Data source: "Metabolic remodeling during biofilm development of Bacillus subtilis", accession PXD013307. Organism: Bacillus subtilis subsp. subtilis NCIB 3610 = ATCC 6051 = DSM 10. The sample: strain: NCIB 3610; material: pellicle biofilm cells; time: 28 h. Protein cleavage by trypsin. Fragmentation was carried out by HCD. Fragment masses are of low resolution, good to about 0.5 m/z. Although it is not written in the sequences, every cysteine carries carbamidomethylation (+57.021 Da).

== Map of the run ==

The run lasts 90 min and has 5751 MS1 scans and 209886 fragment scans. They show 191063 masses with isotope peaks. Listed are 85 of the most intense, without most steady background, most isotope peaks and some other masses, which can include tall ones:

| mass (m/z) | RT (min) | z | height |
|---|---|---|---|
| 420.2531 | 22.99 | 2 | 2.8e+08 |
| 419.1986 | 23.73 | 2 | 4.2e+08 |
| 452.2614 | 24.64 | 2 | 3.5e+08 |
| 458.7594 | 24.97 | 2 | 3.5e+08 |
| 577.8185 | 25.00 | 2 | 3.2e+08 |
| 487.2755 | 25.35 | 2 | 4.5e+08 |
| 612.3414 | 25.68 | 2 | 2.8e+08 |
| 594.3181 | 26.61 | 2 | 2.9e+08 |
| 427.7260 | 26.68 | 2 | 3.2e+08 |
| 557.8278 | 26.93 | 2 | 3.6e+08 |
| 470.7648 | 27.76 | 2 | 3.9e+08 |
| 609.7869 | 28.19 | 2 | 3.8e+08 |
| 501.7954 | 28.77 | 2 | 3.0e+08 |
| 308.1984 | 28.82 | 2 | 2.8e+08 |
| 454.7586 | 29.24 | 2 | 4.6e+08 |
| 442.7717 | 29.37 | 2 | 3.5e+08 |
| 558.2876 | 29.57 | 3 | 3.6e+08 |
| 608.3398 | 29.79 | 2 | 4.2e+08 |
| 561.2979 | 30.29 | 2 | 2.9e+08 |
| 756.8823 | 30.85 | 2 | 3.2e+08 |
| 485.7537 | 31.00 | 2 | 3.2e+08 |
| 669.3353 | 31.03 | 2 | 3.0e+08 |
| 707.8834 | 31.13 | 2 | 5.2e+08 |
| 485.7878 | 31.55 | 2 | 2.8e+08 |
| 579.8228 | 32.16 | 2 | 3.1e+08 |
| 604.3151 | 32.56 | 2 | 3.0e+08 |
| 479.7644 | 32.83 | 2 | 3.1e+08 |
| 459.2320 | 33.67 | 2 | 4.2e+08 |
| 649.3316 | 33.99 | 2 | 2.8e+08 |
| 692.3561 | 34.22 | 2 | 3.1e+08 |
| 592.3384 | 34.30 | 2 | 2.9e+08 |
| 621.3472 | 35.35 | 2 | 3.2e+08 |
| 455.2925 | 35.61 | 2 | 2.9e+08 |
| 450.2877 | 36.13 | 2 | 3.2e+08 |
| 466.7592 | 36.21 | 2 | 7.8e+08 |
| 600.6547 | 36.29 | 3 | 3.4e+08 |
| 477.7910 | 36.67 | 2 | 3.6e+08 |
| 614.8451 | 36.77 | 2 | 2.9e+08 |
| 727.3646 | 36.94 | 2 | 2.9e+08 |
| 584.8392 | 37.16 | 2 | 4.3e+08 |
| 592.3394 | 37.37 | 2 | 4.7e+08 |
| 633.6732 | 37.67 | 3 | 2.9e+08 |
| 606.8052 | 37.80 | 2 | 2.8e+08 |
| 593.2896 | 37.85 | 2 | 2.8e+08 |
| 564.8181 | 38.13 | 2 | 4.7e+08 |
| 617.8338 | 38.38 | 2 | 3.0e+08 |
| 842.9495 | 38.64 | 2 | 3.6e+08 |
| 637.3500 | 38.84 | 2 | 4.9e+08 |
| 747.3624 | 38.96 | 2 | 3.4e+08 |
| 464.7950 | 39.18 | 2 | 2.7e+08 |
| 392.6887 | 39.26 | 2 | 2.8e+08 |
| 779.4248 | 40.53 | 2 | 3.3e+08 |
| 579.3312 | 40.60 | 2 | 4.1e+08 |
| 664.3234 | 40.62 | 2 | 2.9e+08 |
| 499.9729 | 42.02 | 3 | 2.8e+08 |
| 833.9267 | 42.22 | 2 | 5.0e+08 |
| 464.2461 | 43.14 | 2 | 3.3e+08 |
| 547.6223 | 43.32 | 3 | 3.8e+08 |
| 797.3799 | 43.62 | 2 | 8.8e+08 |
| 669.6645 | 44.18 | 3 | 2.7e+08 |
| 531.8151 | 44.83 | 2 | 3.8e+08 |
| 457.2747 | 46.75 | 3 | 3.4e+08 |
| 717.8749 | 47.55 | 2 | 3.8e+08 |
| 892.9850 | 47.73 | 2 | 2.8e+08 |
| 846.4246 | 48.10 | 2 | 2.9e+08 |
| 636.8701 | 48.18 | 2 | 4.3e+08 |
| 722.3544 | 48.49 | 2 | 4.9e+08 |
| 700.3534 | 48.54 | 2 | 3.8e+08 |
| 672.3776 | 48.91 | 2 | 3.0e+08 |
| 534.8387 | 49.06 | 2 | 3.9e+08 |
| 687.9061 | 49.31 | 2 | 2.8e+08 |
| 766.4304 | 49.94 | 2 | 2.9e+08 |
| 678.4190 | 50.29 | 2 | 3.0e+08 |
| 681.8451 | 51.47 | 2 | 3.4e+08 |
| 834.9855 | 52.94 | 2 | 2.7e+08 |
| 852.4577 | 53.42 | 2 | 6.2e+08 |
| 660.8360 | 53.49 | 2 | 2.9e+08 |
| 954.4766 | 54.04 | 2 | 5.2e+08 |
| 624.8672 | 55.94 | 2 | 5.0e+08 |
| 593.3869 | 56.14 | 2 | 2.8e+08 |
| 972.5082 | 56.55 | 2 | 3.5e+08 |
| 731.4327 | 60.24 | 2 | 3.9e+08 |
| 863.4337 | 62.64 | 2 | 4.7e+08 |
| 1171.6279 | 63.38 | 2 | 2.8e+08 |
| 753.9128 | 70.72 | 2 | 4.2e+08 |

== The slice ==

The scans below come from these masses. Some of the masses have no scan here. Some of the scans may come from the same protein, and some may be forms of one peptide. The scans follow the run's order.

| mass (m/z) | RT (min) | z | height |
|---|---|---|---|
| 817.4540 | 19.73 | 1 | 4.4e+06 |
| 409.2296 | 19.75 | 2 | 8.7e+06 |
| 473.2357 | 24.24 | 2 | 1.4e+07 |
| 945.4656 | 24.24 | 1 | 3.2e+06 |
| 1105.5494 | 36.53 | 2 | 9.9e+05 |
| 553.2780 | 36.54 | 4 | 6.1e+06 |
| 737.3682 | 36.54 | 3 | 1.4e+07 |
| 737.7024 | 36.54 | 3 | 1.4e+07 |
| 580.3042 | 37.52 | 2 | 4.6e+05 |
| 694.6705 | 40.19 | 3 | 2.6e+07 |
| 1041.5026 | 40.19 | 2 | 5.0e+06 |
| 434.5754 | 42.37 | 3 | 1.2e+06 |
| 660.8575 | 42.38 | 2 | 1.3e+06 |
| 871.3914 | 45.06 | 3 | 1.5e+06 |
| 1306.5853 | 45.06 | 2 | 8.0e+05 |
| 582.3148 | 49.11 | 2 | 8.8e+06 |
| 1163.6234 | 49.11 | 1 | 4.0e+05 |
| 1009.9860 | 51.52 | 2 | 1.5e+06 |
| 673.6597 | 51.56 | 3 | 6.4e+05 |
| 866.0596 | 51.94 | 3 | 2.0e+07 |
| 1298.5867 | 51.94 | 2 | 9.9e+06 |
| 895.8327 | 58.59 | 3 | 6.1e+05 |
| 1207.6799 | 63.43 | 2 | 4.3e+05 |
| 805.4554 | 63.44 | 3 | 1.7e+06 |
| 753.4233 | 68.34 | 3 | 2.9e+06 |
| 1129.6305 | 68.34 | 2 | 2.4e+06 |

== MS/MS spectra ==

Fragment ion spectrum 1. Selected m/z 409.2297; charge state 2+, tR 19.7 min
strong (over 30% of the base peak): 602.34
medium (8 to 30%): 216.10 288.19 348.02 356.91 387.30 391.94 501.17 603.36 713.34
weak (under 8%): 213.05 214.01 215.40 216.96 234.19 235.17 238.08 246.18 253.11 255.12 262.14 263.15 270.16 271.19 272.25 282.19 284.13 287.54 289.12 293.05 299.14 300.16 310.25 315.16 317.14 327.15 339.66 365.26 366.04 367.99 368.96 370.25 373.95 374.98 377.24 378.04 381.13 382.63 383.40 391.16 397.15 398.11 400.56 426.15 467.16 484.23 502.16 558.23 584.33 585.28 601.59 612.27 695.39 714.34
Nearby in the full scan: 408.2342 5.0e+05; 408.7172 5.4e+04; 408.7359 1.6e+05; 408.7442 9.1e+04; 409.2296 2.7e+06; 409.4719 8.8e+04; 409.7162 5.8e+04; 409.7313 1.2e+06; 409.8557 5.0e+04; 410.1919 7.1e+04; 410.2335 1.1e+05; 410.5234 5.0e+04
Peptide call: SQTNVLR (confidence 99%)
Interpreted peaks:
216.10: b2
271.19: y2-NH3
288.19: y2
317.14: b3
356.91: y6-H2O^2
370.25: y3-NH3
387.30: y3
501.17: y4
502.16: y4 13C
584.33: y5-H2O
585.28: y5-NH3
602.34: y5
603.36: y5 13C
713.34: y6-NH3
714.34: y6-NH3 13C

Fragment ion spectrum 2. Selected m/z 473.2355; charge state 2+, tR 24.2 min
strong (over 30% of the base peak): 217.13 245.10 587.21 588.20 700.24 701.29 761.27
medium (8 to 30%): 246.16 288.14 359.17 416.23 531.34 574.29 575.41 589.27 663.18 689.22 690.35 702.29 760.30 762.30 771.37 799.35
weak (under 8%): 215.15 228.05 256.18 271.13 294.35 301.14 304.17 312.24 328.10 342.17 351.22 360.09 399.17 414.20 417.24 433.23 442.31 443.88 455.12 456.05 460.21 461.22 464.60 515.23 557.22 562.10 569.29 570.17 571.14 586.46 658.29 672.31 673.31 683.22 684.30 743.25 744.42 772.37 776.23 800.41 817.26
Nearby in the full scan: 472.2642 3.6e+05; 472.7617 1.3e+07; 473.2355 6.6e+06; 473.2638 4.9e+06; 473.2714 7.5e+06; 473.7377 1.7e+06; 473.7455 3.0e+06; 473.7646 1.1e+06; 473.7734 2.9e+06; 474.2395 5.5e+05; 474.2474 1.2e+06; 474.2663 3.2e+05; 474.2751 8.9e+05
Peptide call: DEIGDQIR (confidence 95%)
Interpreted peaks:
217.13: a2
245.10: b2
271.13: y2-NH3
288.14: y2
399.17: y3-NH3
416.23: y3
417.24: y3 13C
531.34: y4
570.17: y5-H2O
571.14: y5-H2O 13C
658.29: b6
771.37: b7
772.37: b7 13C

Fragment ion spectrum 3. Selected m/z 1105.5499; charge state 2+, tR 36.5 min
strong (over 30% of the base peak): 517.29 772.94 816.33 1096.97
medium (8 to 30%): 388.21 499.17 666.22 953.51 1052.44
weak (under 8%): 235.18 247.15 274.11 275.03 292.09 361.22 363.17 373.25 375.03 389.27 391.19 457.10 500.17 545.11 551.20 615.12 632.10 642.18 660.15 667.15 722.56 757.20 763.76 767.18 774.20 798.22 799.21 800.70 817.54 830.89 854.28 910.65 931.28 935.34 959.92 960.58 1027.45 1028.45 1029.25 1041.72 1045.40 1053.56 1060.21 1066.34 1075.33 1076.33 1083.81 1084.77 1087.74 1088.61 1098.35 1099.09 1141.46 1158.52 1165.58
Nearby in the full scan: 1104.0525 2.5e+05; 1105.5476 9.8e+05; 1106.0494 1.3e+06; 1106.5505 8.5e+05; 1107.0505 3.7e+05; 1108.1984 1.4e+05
Peptide call: KYVCDTSVVLNDALDEGRR (confidence 99%)
Interpreted peaks:
274.11: b2-H2O
292.09: b2
363.17: a3
373.25: b3-H2O
388.21: y3
389.27: y3 13C
391.19: b3
499.17: y4-H2O
517.29: y4
551.20: b4
666.22: b5
667.15: b5 13C
772.94: y14^2
816.33: y7
854.28: b7
935.34: b8-H2O
953.51: b8
959.92: y17^2
1027.45: y9-H2O
1045.40: y9
1052.44: b9
1053.56: b9 13C
1096.97: prec-H2O^2
1158.52: y10
1165.58: b10

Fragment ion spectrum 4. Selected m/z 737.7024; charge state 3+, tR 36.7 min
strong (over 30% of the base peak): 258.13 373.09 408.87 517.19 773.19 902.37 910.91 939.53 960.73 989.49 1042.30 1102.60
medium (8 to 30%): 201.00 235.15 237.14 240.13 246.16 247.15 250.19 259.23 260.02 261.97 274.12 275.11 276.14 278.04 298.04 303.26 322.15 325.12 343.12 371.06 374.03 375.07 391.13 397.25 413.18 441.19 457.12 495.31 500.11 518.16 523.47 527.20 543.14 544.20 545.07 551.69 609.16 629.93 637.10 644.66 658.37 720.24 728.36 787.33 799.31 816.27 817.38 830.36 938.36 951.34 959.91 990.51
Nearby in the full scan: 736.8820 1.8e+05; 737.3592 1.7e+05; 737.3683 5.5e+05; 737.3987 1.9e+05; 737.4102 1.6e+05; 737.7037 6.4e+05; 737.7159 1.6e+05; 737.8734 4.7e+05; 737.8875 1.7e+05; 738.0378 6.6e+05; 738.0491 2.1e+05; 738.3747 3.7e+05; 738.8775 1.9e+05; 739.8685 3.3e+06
Peptide call: KYVCDTSVVLNDALDEGRR selected as M+1 (confidence 80%); alternatively KYVCDTSVVLN[Deamidated]DALDEGRR (confidence 20%)
Either deamidation, or the instrument picked a heavier isotope.
Interpreted peaks (first sequence):
274.12: b2-H2O
276.14: b4^2
373.09: y6^2 or b3-H2O
391.13: b3
408.87: y7^2
517.19: y4
523.47: y9^2
728.36: y6-NH3
773.19: y14^2
816.27: y7
830.36: y15^2
910.91: y16^2
959.91: y17^2

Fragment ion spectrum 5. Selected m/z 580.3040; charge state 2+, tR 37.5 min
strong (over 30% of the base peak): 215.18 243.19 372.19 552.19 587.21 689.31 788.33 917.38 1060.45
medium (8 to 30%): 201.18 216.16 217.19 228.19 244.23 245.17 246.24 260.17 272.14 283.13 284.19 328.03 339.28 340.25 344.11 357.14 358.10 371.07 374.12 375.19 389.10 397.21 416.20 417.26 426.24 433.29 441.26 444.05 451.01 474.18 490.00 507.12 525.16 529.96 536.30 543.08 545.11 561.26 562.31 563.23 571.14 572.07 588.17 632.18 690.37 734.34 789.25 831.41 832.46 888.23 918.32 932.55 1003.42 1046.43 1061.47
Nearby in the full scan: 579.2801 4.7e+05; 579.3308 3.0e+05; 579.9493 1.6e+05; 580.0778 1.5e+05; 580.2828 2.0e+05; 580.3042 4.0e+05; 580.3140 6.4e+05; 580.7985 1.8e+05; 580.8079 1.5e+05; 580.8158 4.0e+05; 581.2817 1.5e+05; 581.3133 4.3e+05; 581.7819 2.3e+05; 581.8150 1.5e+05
Peptide call: VGDGPFPTELK (confidence 99%)
Interpreted peaks:
260.17: y2
272.14: b3
372.19: y3-NH3
389.10: y3
416.20: y7^2
426.24: b5
571.14: prec-H2O^2
587.21: y5
588.17: y5 13C
734.34: y6
831.41: y7
832.46: y7 13C
1003.42: y9
1060.45: y10
1061.47: y10 13C

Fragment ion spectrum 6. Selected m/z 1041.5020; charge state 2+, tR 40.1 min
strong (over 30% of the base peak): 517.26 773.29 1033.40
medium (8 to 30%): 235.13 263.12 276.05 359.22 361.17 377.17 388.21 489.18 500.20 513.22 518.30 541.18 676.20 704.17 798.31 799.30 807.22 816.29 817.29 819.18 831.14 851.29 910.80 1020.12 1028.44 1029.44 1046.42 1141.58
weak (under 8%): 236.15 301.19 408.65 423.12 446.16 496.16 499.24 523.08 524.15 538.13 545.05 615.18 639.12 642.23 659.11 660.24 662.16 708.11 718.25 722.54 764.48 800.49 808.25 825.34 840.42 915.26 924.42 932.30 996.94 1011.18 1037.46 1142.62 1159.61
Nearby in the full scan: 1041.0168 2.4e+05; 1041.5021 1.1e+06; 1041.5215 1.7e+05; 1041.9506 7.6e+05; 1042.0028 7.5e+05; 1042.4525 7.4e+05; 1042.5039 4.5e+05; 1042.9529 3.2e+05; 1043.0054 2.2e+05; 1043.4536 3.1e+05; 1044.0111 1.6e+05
Compared with scan 3, the neutral mass is about 128.10 Da lighter. Recurring here: that scan's y3, y4, y7 and y14^2. Shifted by that mass: that scan's b3 to 263.12 (b2 here), b4 to 423.12 (b3 here), b5 to 538.13 (b4 here), b8 to 825.34 (b7 here), b9 to 924.42 (b8 here).
Peptide call: YVCDTSVVLNDALDEGRR (confidence 99%)
Interpreted peaks:
235.13: a2
263.12: b2
388.21: y3
423.12: b3
499.24: y4-H2O
500.20: y4-NH3
517.26: y4
518.30: y4 13C
538.13: b4
615.18: y5-NH3
639.12: b5
708.11: b6-H2O
722.54: y13^2
773.29: y14^2
798.31: y7-H2O
799.30: y7-NH3
800.49: y7-NH3 13C
807.22: b7-H2O
808.25: b7-H2O 13C
816.29: y7
825.34: b7
910.80: y16^2
924.42: b8
1028.44: y9-NH3
1033.40: prec-NH3^2
1037.46: b9
1141.58: y10-NH3
1142.62: y10-NH3 13C

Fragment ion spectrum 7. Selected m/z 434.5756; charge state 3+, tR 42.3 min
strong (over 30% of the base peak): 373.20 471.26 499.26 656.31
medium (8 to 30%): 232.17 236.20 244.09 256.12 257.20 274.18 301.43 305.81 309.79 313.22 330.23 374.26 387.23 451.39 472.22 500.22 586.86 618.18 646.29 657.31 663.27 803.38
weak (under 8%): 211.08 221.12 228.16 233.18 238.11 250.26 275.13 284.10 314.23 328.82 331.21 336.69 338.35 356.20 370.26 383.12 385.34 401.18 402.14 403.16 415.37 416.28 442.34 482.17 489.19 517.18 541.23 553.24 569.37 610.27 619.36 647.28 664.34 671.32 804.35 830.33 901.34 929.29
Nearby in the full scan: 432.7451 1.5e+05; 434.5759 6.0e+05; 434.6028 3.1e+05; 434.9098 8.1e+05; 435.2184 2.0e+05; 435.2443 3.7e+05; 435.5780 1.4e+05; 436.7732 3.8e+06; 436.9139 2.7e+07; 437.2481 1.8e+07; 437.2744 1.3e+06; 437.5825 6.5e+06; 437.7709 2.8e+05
Peptide call: RVGWFDS[Dehydrated]VVVR (confidence 65%); alternatively RVGWFD[Dehydrated]SVVVR (confidence 20%)
Localization is not certain.
Interpreted peaks (first sequence):
228.16: a2
238.11: b2-H2O
256.12: b2
274.18: y2
313.22: b3
328.82: y6^2
356.20: y3-NH3
373.20: y3
374.26: y3 13C
402.14: y7^2
471.26: a4
482.17: b4-NH3
499.26: b4
500.22: b4 13C
541.23: y5
646.29: b5
647.28: b5 13C
656.31: y6
657.31: y6 13C
803.38: y7
804.35: y7 13C
830.33: b7

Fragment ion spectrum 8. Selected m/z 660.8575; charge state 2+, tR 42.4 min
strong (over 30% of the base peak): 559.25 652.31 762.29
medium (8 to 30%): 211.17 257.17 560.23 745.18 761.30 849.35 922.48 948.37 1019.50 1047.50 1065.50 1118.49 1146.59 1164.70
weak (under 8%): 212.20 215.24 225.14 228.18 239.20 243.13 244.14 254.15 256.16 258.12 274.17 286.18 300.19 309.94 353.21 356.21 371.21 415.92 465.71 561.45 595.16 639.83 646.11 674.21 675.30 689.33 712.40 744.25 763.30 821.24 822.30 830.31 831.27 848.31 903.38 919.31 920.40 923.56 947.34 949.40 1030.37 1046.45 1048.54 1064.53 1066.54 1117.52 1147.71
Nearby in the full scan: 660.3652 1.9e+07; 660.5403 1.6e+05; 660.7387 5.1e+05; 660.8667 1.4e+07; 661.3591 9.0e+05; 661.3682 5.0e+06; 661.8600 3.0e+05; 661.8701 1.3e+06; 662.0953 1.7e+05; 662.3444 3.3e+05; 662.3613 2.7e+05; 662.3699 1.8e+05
Peptide call: no confident match

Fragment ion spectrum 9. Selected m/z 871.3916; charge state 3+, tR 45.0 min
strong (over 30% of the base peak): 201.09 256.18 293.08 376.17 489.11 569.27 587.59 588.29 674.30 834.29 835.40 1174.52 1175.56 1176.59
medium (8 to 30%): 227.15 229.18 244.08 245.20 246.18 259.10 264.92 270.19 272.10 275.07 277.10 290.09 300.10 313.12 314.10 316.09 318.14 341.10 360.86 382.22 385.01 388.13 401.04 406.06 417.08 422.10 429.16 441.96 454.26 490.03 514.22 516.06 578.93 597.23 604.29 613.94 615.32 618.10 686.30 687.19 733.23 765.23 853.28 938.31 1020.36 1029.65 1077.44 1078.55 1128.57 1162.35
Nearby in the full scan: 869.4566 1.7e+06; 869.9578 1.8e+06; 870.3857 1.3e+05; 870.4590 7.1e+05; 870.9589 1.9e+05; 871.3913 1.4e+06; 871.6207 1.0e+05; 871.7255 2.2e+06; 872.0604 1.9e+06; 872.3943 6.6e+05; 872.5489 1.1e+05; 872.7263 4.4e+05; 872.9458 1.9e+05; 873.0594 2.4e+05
Peptide call: ALAECEPVYEEM[Oxidation]PGWTEDITGAK (confidence 99%)
Interpreted peaks:
245.20: y5^2
256.18: b3
275.07: y3
376.17: y4
385.01: b4
489.11: y5
490.03: y5 13C
587.59: y11^2
604.29: y6
674.30: b6
733.23: y7
834.29: y8
835.40: y8 13C
1020.36: y9
1077.44: y10
1162.35: b10
1174.52: y11
1175.56: y11 13C

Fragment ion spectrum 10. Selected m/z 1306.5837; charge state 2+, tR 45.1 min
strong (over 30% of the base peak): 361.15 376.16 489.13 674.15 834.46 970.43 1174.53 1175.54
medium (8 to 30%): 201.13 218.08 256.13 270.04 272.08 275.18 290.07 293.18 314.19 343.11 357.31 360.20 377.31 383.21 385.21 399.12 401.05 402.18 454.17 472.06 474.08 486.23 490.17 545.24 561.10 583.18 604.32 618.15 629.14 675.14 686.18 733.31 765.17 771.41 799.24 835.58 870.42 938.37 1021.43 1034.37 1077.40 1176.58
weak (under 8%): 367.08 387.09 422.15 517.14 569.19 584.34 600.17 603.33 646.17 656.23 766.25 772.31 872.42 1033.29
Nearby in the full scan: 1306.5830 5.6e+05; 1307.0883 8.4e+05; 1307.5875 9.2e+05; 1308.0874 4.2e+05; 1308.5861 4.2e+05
Same neutral mass as scan 9, in a different charge state and at about the same time. Shared peaks include that scan's y3, y4, y5, y6, y7, y8, y10 and y11.
Peptide call: ALAECEPVYEEM[Oxidation]PGWTEDITGAK (confidence 99%)
Interpreted peaks:
201.13: y2-NH3
218.08: y2
256.13: b3
275.18: y3
367.08: b4-H2O
376.16: y4
377.31: y4 13C
385.21: b4
489.13: y5
517.14: a5
545.24: b5
604.32: y6
646.17: a6
656.23: b6-H2O
674.15: b6
675.14: b6 13C
733.31: y7
771.41: b7
834.46: y8
835.58: y8 13C
870.42: b8
970.43: y17^2
1034.37: y18^2
1077.40: y10
1174.53: y11

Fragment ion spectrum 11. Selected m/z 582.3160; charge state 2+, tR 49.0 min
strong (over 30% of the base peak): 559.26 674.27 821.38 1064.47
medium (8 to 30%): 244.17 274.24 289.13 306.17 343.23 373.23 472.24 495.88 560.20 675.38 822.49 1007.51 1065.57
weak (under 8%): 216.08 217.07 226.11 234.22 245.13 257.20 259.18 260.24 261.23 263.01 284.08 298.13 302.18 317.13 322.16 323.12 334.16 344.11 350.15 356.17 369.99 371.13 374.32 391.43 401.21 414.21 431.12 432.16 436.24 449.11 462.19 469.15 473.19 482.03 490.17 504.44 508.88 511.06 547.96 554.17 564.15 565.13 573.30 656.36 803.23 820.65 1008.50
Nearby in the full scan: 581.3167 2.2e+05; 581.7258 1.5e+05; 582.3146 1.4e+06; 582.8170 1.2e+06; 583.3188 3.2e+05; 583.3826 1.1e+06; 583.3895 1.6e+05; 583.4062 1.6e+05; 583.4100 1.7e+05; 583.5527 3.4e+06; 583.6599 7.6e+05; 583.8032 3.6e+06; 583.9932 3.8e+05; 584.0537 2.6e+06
Peptide call: VGWFDSVVVR (confidence 99%)
Interpreted peaks:
274.24: y2
343.23: b3
356.17: y3-NH3
373.23: y3
374.32: y3 13C
462.19: a4
472.24: y4
490.17: b4
559.26: y5
560.20: y5 13C
573.30: prec-H2O^2
656.36: y6-H2O
674.27: y6
675.38: y6 13C
821.38: y7
822.49: y7 13C
1007.51: y8
1008.50: y8 13C
1064.47: y9
1065.57: y9 13C

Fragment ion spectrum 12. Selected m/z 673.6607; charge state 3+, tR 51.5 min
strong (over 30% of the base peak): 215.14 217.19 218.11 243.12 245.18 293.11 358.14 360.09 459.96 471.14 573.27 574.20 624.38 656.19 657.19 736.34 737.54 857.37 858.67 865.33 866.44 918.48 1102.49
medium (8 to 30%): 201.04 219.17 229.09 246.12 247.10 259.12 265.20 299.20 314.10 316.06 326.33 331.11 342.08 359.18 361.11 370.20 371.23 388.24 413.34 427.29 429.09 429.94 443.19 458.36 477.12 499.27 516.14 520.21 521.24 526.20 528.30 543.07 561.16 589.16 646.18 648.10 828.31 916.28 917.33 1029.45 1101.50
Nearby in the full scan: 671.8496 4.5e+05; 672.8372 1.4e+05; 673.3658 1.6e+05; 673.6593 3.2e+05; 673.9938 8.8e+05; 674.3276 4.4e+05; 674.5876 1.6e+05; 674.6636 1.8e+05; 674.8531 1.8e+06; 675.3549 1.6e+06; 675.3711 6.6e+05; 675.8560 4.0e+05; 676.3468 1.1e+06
Peptide call: LEDILDEYYEYGQQIK (confidence 99%)
Interpreted peaks:
215.14: a2
243.12: b2
358.14: b3
370.20: y3-H2O
388.24: y3
443.19: a4
471.14: b4
499.27: y4-NH3
516.14: y4
573.27: y5
574.20: y5 13C
736.34: y6
828.31: b7
865.33: y7
866.44: y7 13C

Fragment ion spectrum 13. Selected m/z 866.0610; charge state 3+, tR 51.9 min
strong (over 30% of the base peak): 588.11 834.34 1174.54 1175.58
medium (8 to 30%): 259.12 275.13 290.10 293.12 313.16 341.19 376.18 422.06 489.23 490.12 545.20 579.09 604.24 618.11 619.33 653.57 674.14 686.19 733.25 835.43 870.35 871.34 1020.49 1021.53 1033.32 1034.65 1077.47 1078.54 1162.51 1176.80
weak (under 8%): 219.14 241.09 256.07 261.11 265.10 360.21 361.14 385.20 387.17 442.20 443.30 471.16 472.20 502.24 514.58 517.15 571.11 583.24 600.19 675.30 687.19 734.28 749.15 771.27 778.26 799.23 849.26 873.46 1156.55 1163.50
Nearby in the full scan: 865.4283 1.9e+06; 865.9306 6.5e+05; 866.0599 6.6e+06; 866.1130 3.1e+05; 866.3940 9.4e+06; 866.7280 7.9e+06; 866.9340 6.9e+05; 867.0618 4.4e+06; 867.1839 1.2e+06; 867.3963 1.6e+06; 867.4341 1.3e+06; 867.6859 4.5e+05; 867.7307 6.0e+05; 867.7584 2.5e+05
Relative to scan 10, this peptide measures about 15.99 Da lighter. The peaks in common include that scan's y3, y4, y5, y6, y7, y8, y10 and y11.
Peptide call: ALAECEPVYEEMPGWTEDITGAK (confidence 99%)
Interpreted peaks:
256.07: b3
275.13: y3
376.18: y4
385.20: b4
471.16: y5-H2O
472.20: y5-NH3
489.23: y5
545.20: b5
588.11: y11^2
604.24: y6
653.57: y12^2
674.14: b6
675.30: b6 13C
733.25: y7
734.28: y7 13C
771.27: b7
834.34: y8
835.43: y8 13C
870.35: b8
871.34: b8 13C
1020.49: y9
1021.53: y9 13C
1033.32: b9
1077.47: y10
1078.54: y10 13C
1156.55: y11-H2O
1162.51: b10
1163.50: b10 13C
1174.54: y11
1175.58: y11 13C

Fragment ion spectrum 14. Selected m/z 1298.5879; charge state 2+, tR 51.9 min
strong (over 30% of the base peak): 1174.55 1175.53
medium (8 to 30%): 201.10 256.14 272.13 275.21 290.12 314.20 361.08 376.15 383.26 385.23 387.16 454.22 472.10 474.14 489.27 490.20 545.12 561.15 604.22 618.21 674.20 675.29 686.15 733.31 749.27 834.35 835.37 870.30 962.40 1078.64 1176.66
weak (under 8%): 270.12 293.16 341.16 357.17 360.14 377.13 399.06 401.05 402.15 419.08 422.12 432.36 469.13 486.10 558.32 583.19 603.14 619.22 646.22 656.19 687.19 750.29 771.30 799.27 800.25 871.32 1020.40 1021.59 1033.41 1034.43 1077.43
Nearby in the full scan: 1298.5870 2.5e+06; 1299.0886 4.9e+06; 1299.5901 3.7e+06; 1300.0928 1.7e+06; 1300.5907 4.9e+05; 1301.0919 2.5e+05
Same neutral mass as scan 13, in a different charge state and at about the same time. Shared peaks include that scan's y4, y5, y6, y7, y8, y9, y10 and y11.
Peptide call: ALAECEPVYEEMPGWTEDITGAK (confidence 99%)
Interpreted peaks:
201.10: y2-NH3
256.14: b3
275.21: y3
357.17: a4
376.15: y4
377.13: y4 13C
385.23: b4
489.27: y5
545.12: b5
604.22: y6
646.22: a6
656.19: b6-H2O
674.20: b6
675.29: b6 13C
733.31: y7
771.30: b7
834.35: y8
835.37: y8 13C
870.30: b8
871.32: b8 13C
962.40: y17^2
1020.40: y9
1021.59: y9 13C
1033.41: b9
1077.43: y10
1174.55: y11

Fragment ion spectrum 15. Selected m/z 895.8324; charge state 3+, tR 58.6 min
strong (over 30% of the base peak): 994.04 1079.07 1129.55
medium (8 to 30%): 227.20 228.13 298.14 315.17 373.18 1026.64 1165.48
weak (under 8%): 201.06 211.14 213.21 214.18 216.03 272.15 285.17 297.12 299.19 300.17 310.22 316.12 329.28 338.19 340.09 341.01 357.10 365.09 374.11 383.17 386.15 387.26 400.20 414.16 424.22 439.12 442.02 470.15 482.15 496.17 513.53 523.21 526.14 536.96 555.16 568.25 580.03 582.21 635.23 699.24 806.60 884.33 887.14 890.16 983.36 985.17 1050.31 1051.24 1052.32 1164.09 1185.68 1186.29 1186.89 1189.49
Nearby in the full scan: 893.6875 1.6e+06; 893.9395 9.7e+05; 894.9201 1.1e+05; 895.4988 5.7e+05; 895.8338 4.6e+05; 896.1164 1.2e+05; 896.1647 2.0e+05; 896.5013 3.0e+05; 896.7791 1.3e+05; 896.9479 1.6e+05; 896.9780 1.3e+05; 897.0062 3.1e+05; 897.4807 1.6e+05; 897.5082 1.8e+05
Peptide call: VSQLTGIPLSIFSVGPDRSQTN[Deamidated]VLR (confidence 45%); alternatively VSQLTGIPLSIFSVGPDRSQTNVLR selected as M+1 (confidence 40%); alternatively VSQLTGIPLSIFSVGPDRSQ[Deamidated]TNVLR (confidence 5%)
Either deamidation, or the instrument picked a heavier isotope.
Interpreted peaks (first sequence):
297.12: b3-H2O
298.14: b3-NH3
315.17: b3
387.26: y3
994.04: y18^2
1079.07: y20^2
1129.55: y21^2
1186.29: y22^2

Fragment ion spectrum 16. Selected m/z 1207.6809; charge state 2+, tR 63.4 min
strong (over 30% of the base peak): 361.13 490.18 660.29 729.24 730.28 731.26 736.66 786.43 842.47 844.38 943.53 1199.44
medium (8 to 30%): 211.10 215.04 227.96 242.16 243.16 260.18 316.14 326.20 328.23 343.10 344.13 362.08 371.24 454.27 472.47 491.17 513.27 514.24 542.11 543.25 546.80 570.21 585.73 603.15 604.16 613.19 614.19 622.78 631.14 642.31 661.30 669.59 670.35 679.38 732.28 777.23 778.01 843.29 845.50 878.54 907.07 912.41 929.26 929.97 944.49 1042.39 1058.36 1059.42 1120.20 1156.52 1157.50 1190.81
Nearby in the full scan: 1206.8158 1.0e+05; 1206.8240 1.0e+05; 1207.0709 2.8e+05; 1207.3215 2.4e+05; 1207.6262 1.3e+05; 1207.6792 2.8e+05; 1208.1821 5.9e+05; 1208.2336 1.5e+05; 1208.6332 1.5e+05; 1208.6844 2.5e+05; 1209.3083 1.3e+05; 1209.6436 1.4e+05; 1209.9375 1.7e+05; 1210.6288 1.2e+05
Peptide call: RVSGITDLSLNSIDVLAGIETLK (confidence 99%)
Interpreted peaks:
227.96: a2
242.16: y2-H2O
260.18: y2
326.20: b3-NH3
343.10: b3
361.13: y3
362.08: y3 13C
490.18: y4
491.17: y4 13C
513.27: b5
603.15: y5
604.16: y5 13C
642.31: y6-H2O
660.29: y6
729.24: b7
730.28: b7 13C
731.26: y7
732.28: y7 13C
736.66: b14^2
842.47: b8
843.29: b8 13C
844.38: y8
845.50: y8 13C
912.41: b9-NH3
929.26: b9
943.53: y9
944.49: y9 13C
1042.39: b10
1058.36: y10
1156.52: b11
1199.44: prec-NH3^2

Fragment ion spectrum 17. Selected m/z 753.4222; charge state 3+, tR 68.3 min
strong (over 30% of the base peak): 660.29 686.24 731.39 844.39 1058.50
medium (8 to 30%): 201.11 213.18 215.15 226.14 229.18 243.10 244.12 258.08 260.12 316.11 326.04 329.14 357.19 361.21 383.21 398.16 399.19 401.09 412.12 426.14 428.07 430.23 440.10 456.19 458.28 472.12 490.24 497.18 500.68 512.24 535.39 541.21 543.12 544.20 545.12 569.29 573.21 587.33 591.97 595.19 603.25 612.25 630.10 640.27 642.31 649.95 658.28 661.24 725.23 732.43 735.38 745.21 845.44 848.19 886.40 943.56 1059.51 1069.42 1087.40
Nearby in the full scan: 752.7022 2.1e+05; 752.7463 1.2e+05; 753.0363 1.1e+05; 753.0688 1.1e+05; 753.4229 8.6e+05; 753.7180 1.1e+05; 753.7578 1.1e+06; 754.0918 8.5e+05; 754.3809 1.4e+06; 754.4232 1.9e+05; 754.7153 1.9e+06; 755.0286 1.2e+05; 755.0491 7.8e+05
Relative to scan 16, this peptide measures about 156.10 Da lighter. Recurring here: that scan's y3, y4, y5, y6, y7, y8, y9 and y10. Moved by the same mass: that scan's b5 to 357.19 (b4 here), b7 to 573.21 (b6 here), b8 to 686.24 (b7 here), b10 to 886.40 (b9 here).
Peptide call: VSGITDLSLNSIDVLAGIETLK (confidence 99%)
Interpreted peaks:
243.10: y2-NH3
244.12: b3
260.12: y2
329.14: a4
357.19: b4
361.21: y3
430.23: a5
458.28: b5
490.24: y4
535.39: b11-H2O^2
573.21: b6
591.97: b12-H2O^2
603.25: y5
630.10: y12^2
642.31: y6-H2O
660.29: y6
661.24: y6 13C
686.24: b7
731.39: y7
732.43: y7 13C
844.39: y8
845.44: y8 13C
886.40: b9
943.56: y9
1058.50: y10
1059.51: y10 13C

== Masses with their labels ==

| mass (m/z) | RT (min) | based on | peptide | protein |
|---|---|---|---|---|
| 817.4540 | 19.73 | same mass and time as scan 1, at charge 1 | SQTNVLR | purA |
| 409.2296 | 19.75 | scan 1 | SQTNVLR | purA |
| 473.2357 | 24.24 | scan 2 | DEIGDQIR | purA |
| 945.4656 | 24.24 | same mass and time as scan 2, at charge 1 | DEIGDQIR | purA |
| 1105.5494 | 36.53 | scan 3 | KYVCDTSVVLNDALDEGRR | purA |
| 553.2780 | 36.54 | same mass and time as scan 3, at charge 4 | KYVCDTSVVLNDALDEGRR | purA |
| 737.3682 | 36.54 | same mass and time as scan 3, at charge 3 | KYVCDTSVVLNDALDEGRR | purA |
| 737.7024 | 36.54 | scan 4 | KYVCDTSVVLNDALDEGRR selected as M+1 (uncertain) | purA |
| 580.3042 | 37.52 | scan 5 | VGDGPFPTELK | purA |
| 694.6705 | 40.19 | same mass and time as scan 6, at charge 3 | YVCDTSVVLNDALDEGRR | purA |
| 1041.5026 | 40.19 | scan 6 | YVCDTSVVLNDALDEGRR | purA |
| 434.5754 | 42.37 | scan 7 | RVGWFDS[Dehydrated]VVVR (site uncertain) | purA |
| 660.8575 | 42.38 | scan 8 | unknown | - |
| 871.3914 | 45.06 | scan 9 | ALAECEPVYEEM[Oxidation]PGWTEDITGAK | purA |
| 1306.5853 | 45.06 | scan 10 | ALAECEPVYEEM[Oxidation]PGWTEDITGAK | purA |
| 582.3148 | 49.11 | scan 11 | VGWFDSVVVR | purA |
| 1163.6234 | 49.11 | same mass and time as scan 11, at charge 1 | VGWFDSVVVR | purA |
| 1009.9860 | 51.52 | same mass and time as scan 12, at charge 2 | LEDILDEYYEYGQQIK | purA |
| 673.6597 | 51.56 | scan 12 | LEDILDEYYEYGQQIK | purA |
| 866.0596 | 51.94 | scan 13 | ALAECEPVYEEMPGWTEDITGAK | purA |
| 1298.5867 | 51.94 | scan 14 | ALAECEPVYEEMPGWTEDITGAK | purA |
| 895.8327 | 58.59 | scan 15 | VSQLTGIPLSIFSVGPDRSQTN[Deamidated]VLR (uncertain) | purA |
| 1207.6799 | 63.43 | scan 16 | RVSGITDLSLNSIDVLAGIETLK | purA |
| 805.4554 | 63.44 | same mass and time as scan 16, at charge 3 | RVSGITDLSLNSIDVLAGIETLK | purA |
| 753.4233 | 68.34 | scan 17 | VSGITDLSLNSIDVLAGIETLK | purA |
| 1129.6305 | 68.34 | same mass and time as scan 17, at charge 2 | VSGITDLSLNSIDVLAGIETLK | purA |

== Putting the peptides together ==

- Scans 1, 2, 3, 4, 5, 6, 7, 9, 10, 11, 12, 13, 14, 15, 16 and 17: 12 peptides of Adenylosuccinate synthetase (purA, P29726). These scans cover residues 182-216, 272-290, 305-315, 319-341, 362-384 and 400-424 of its 430 residues.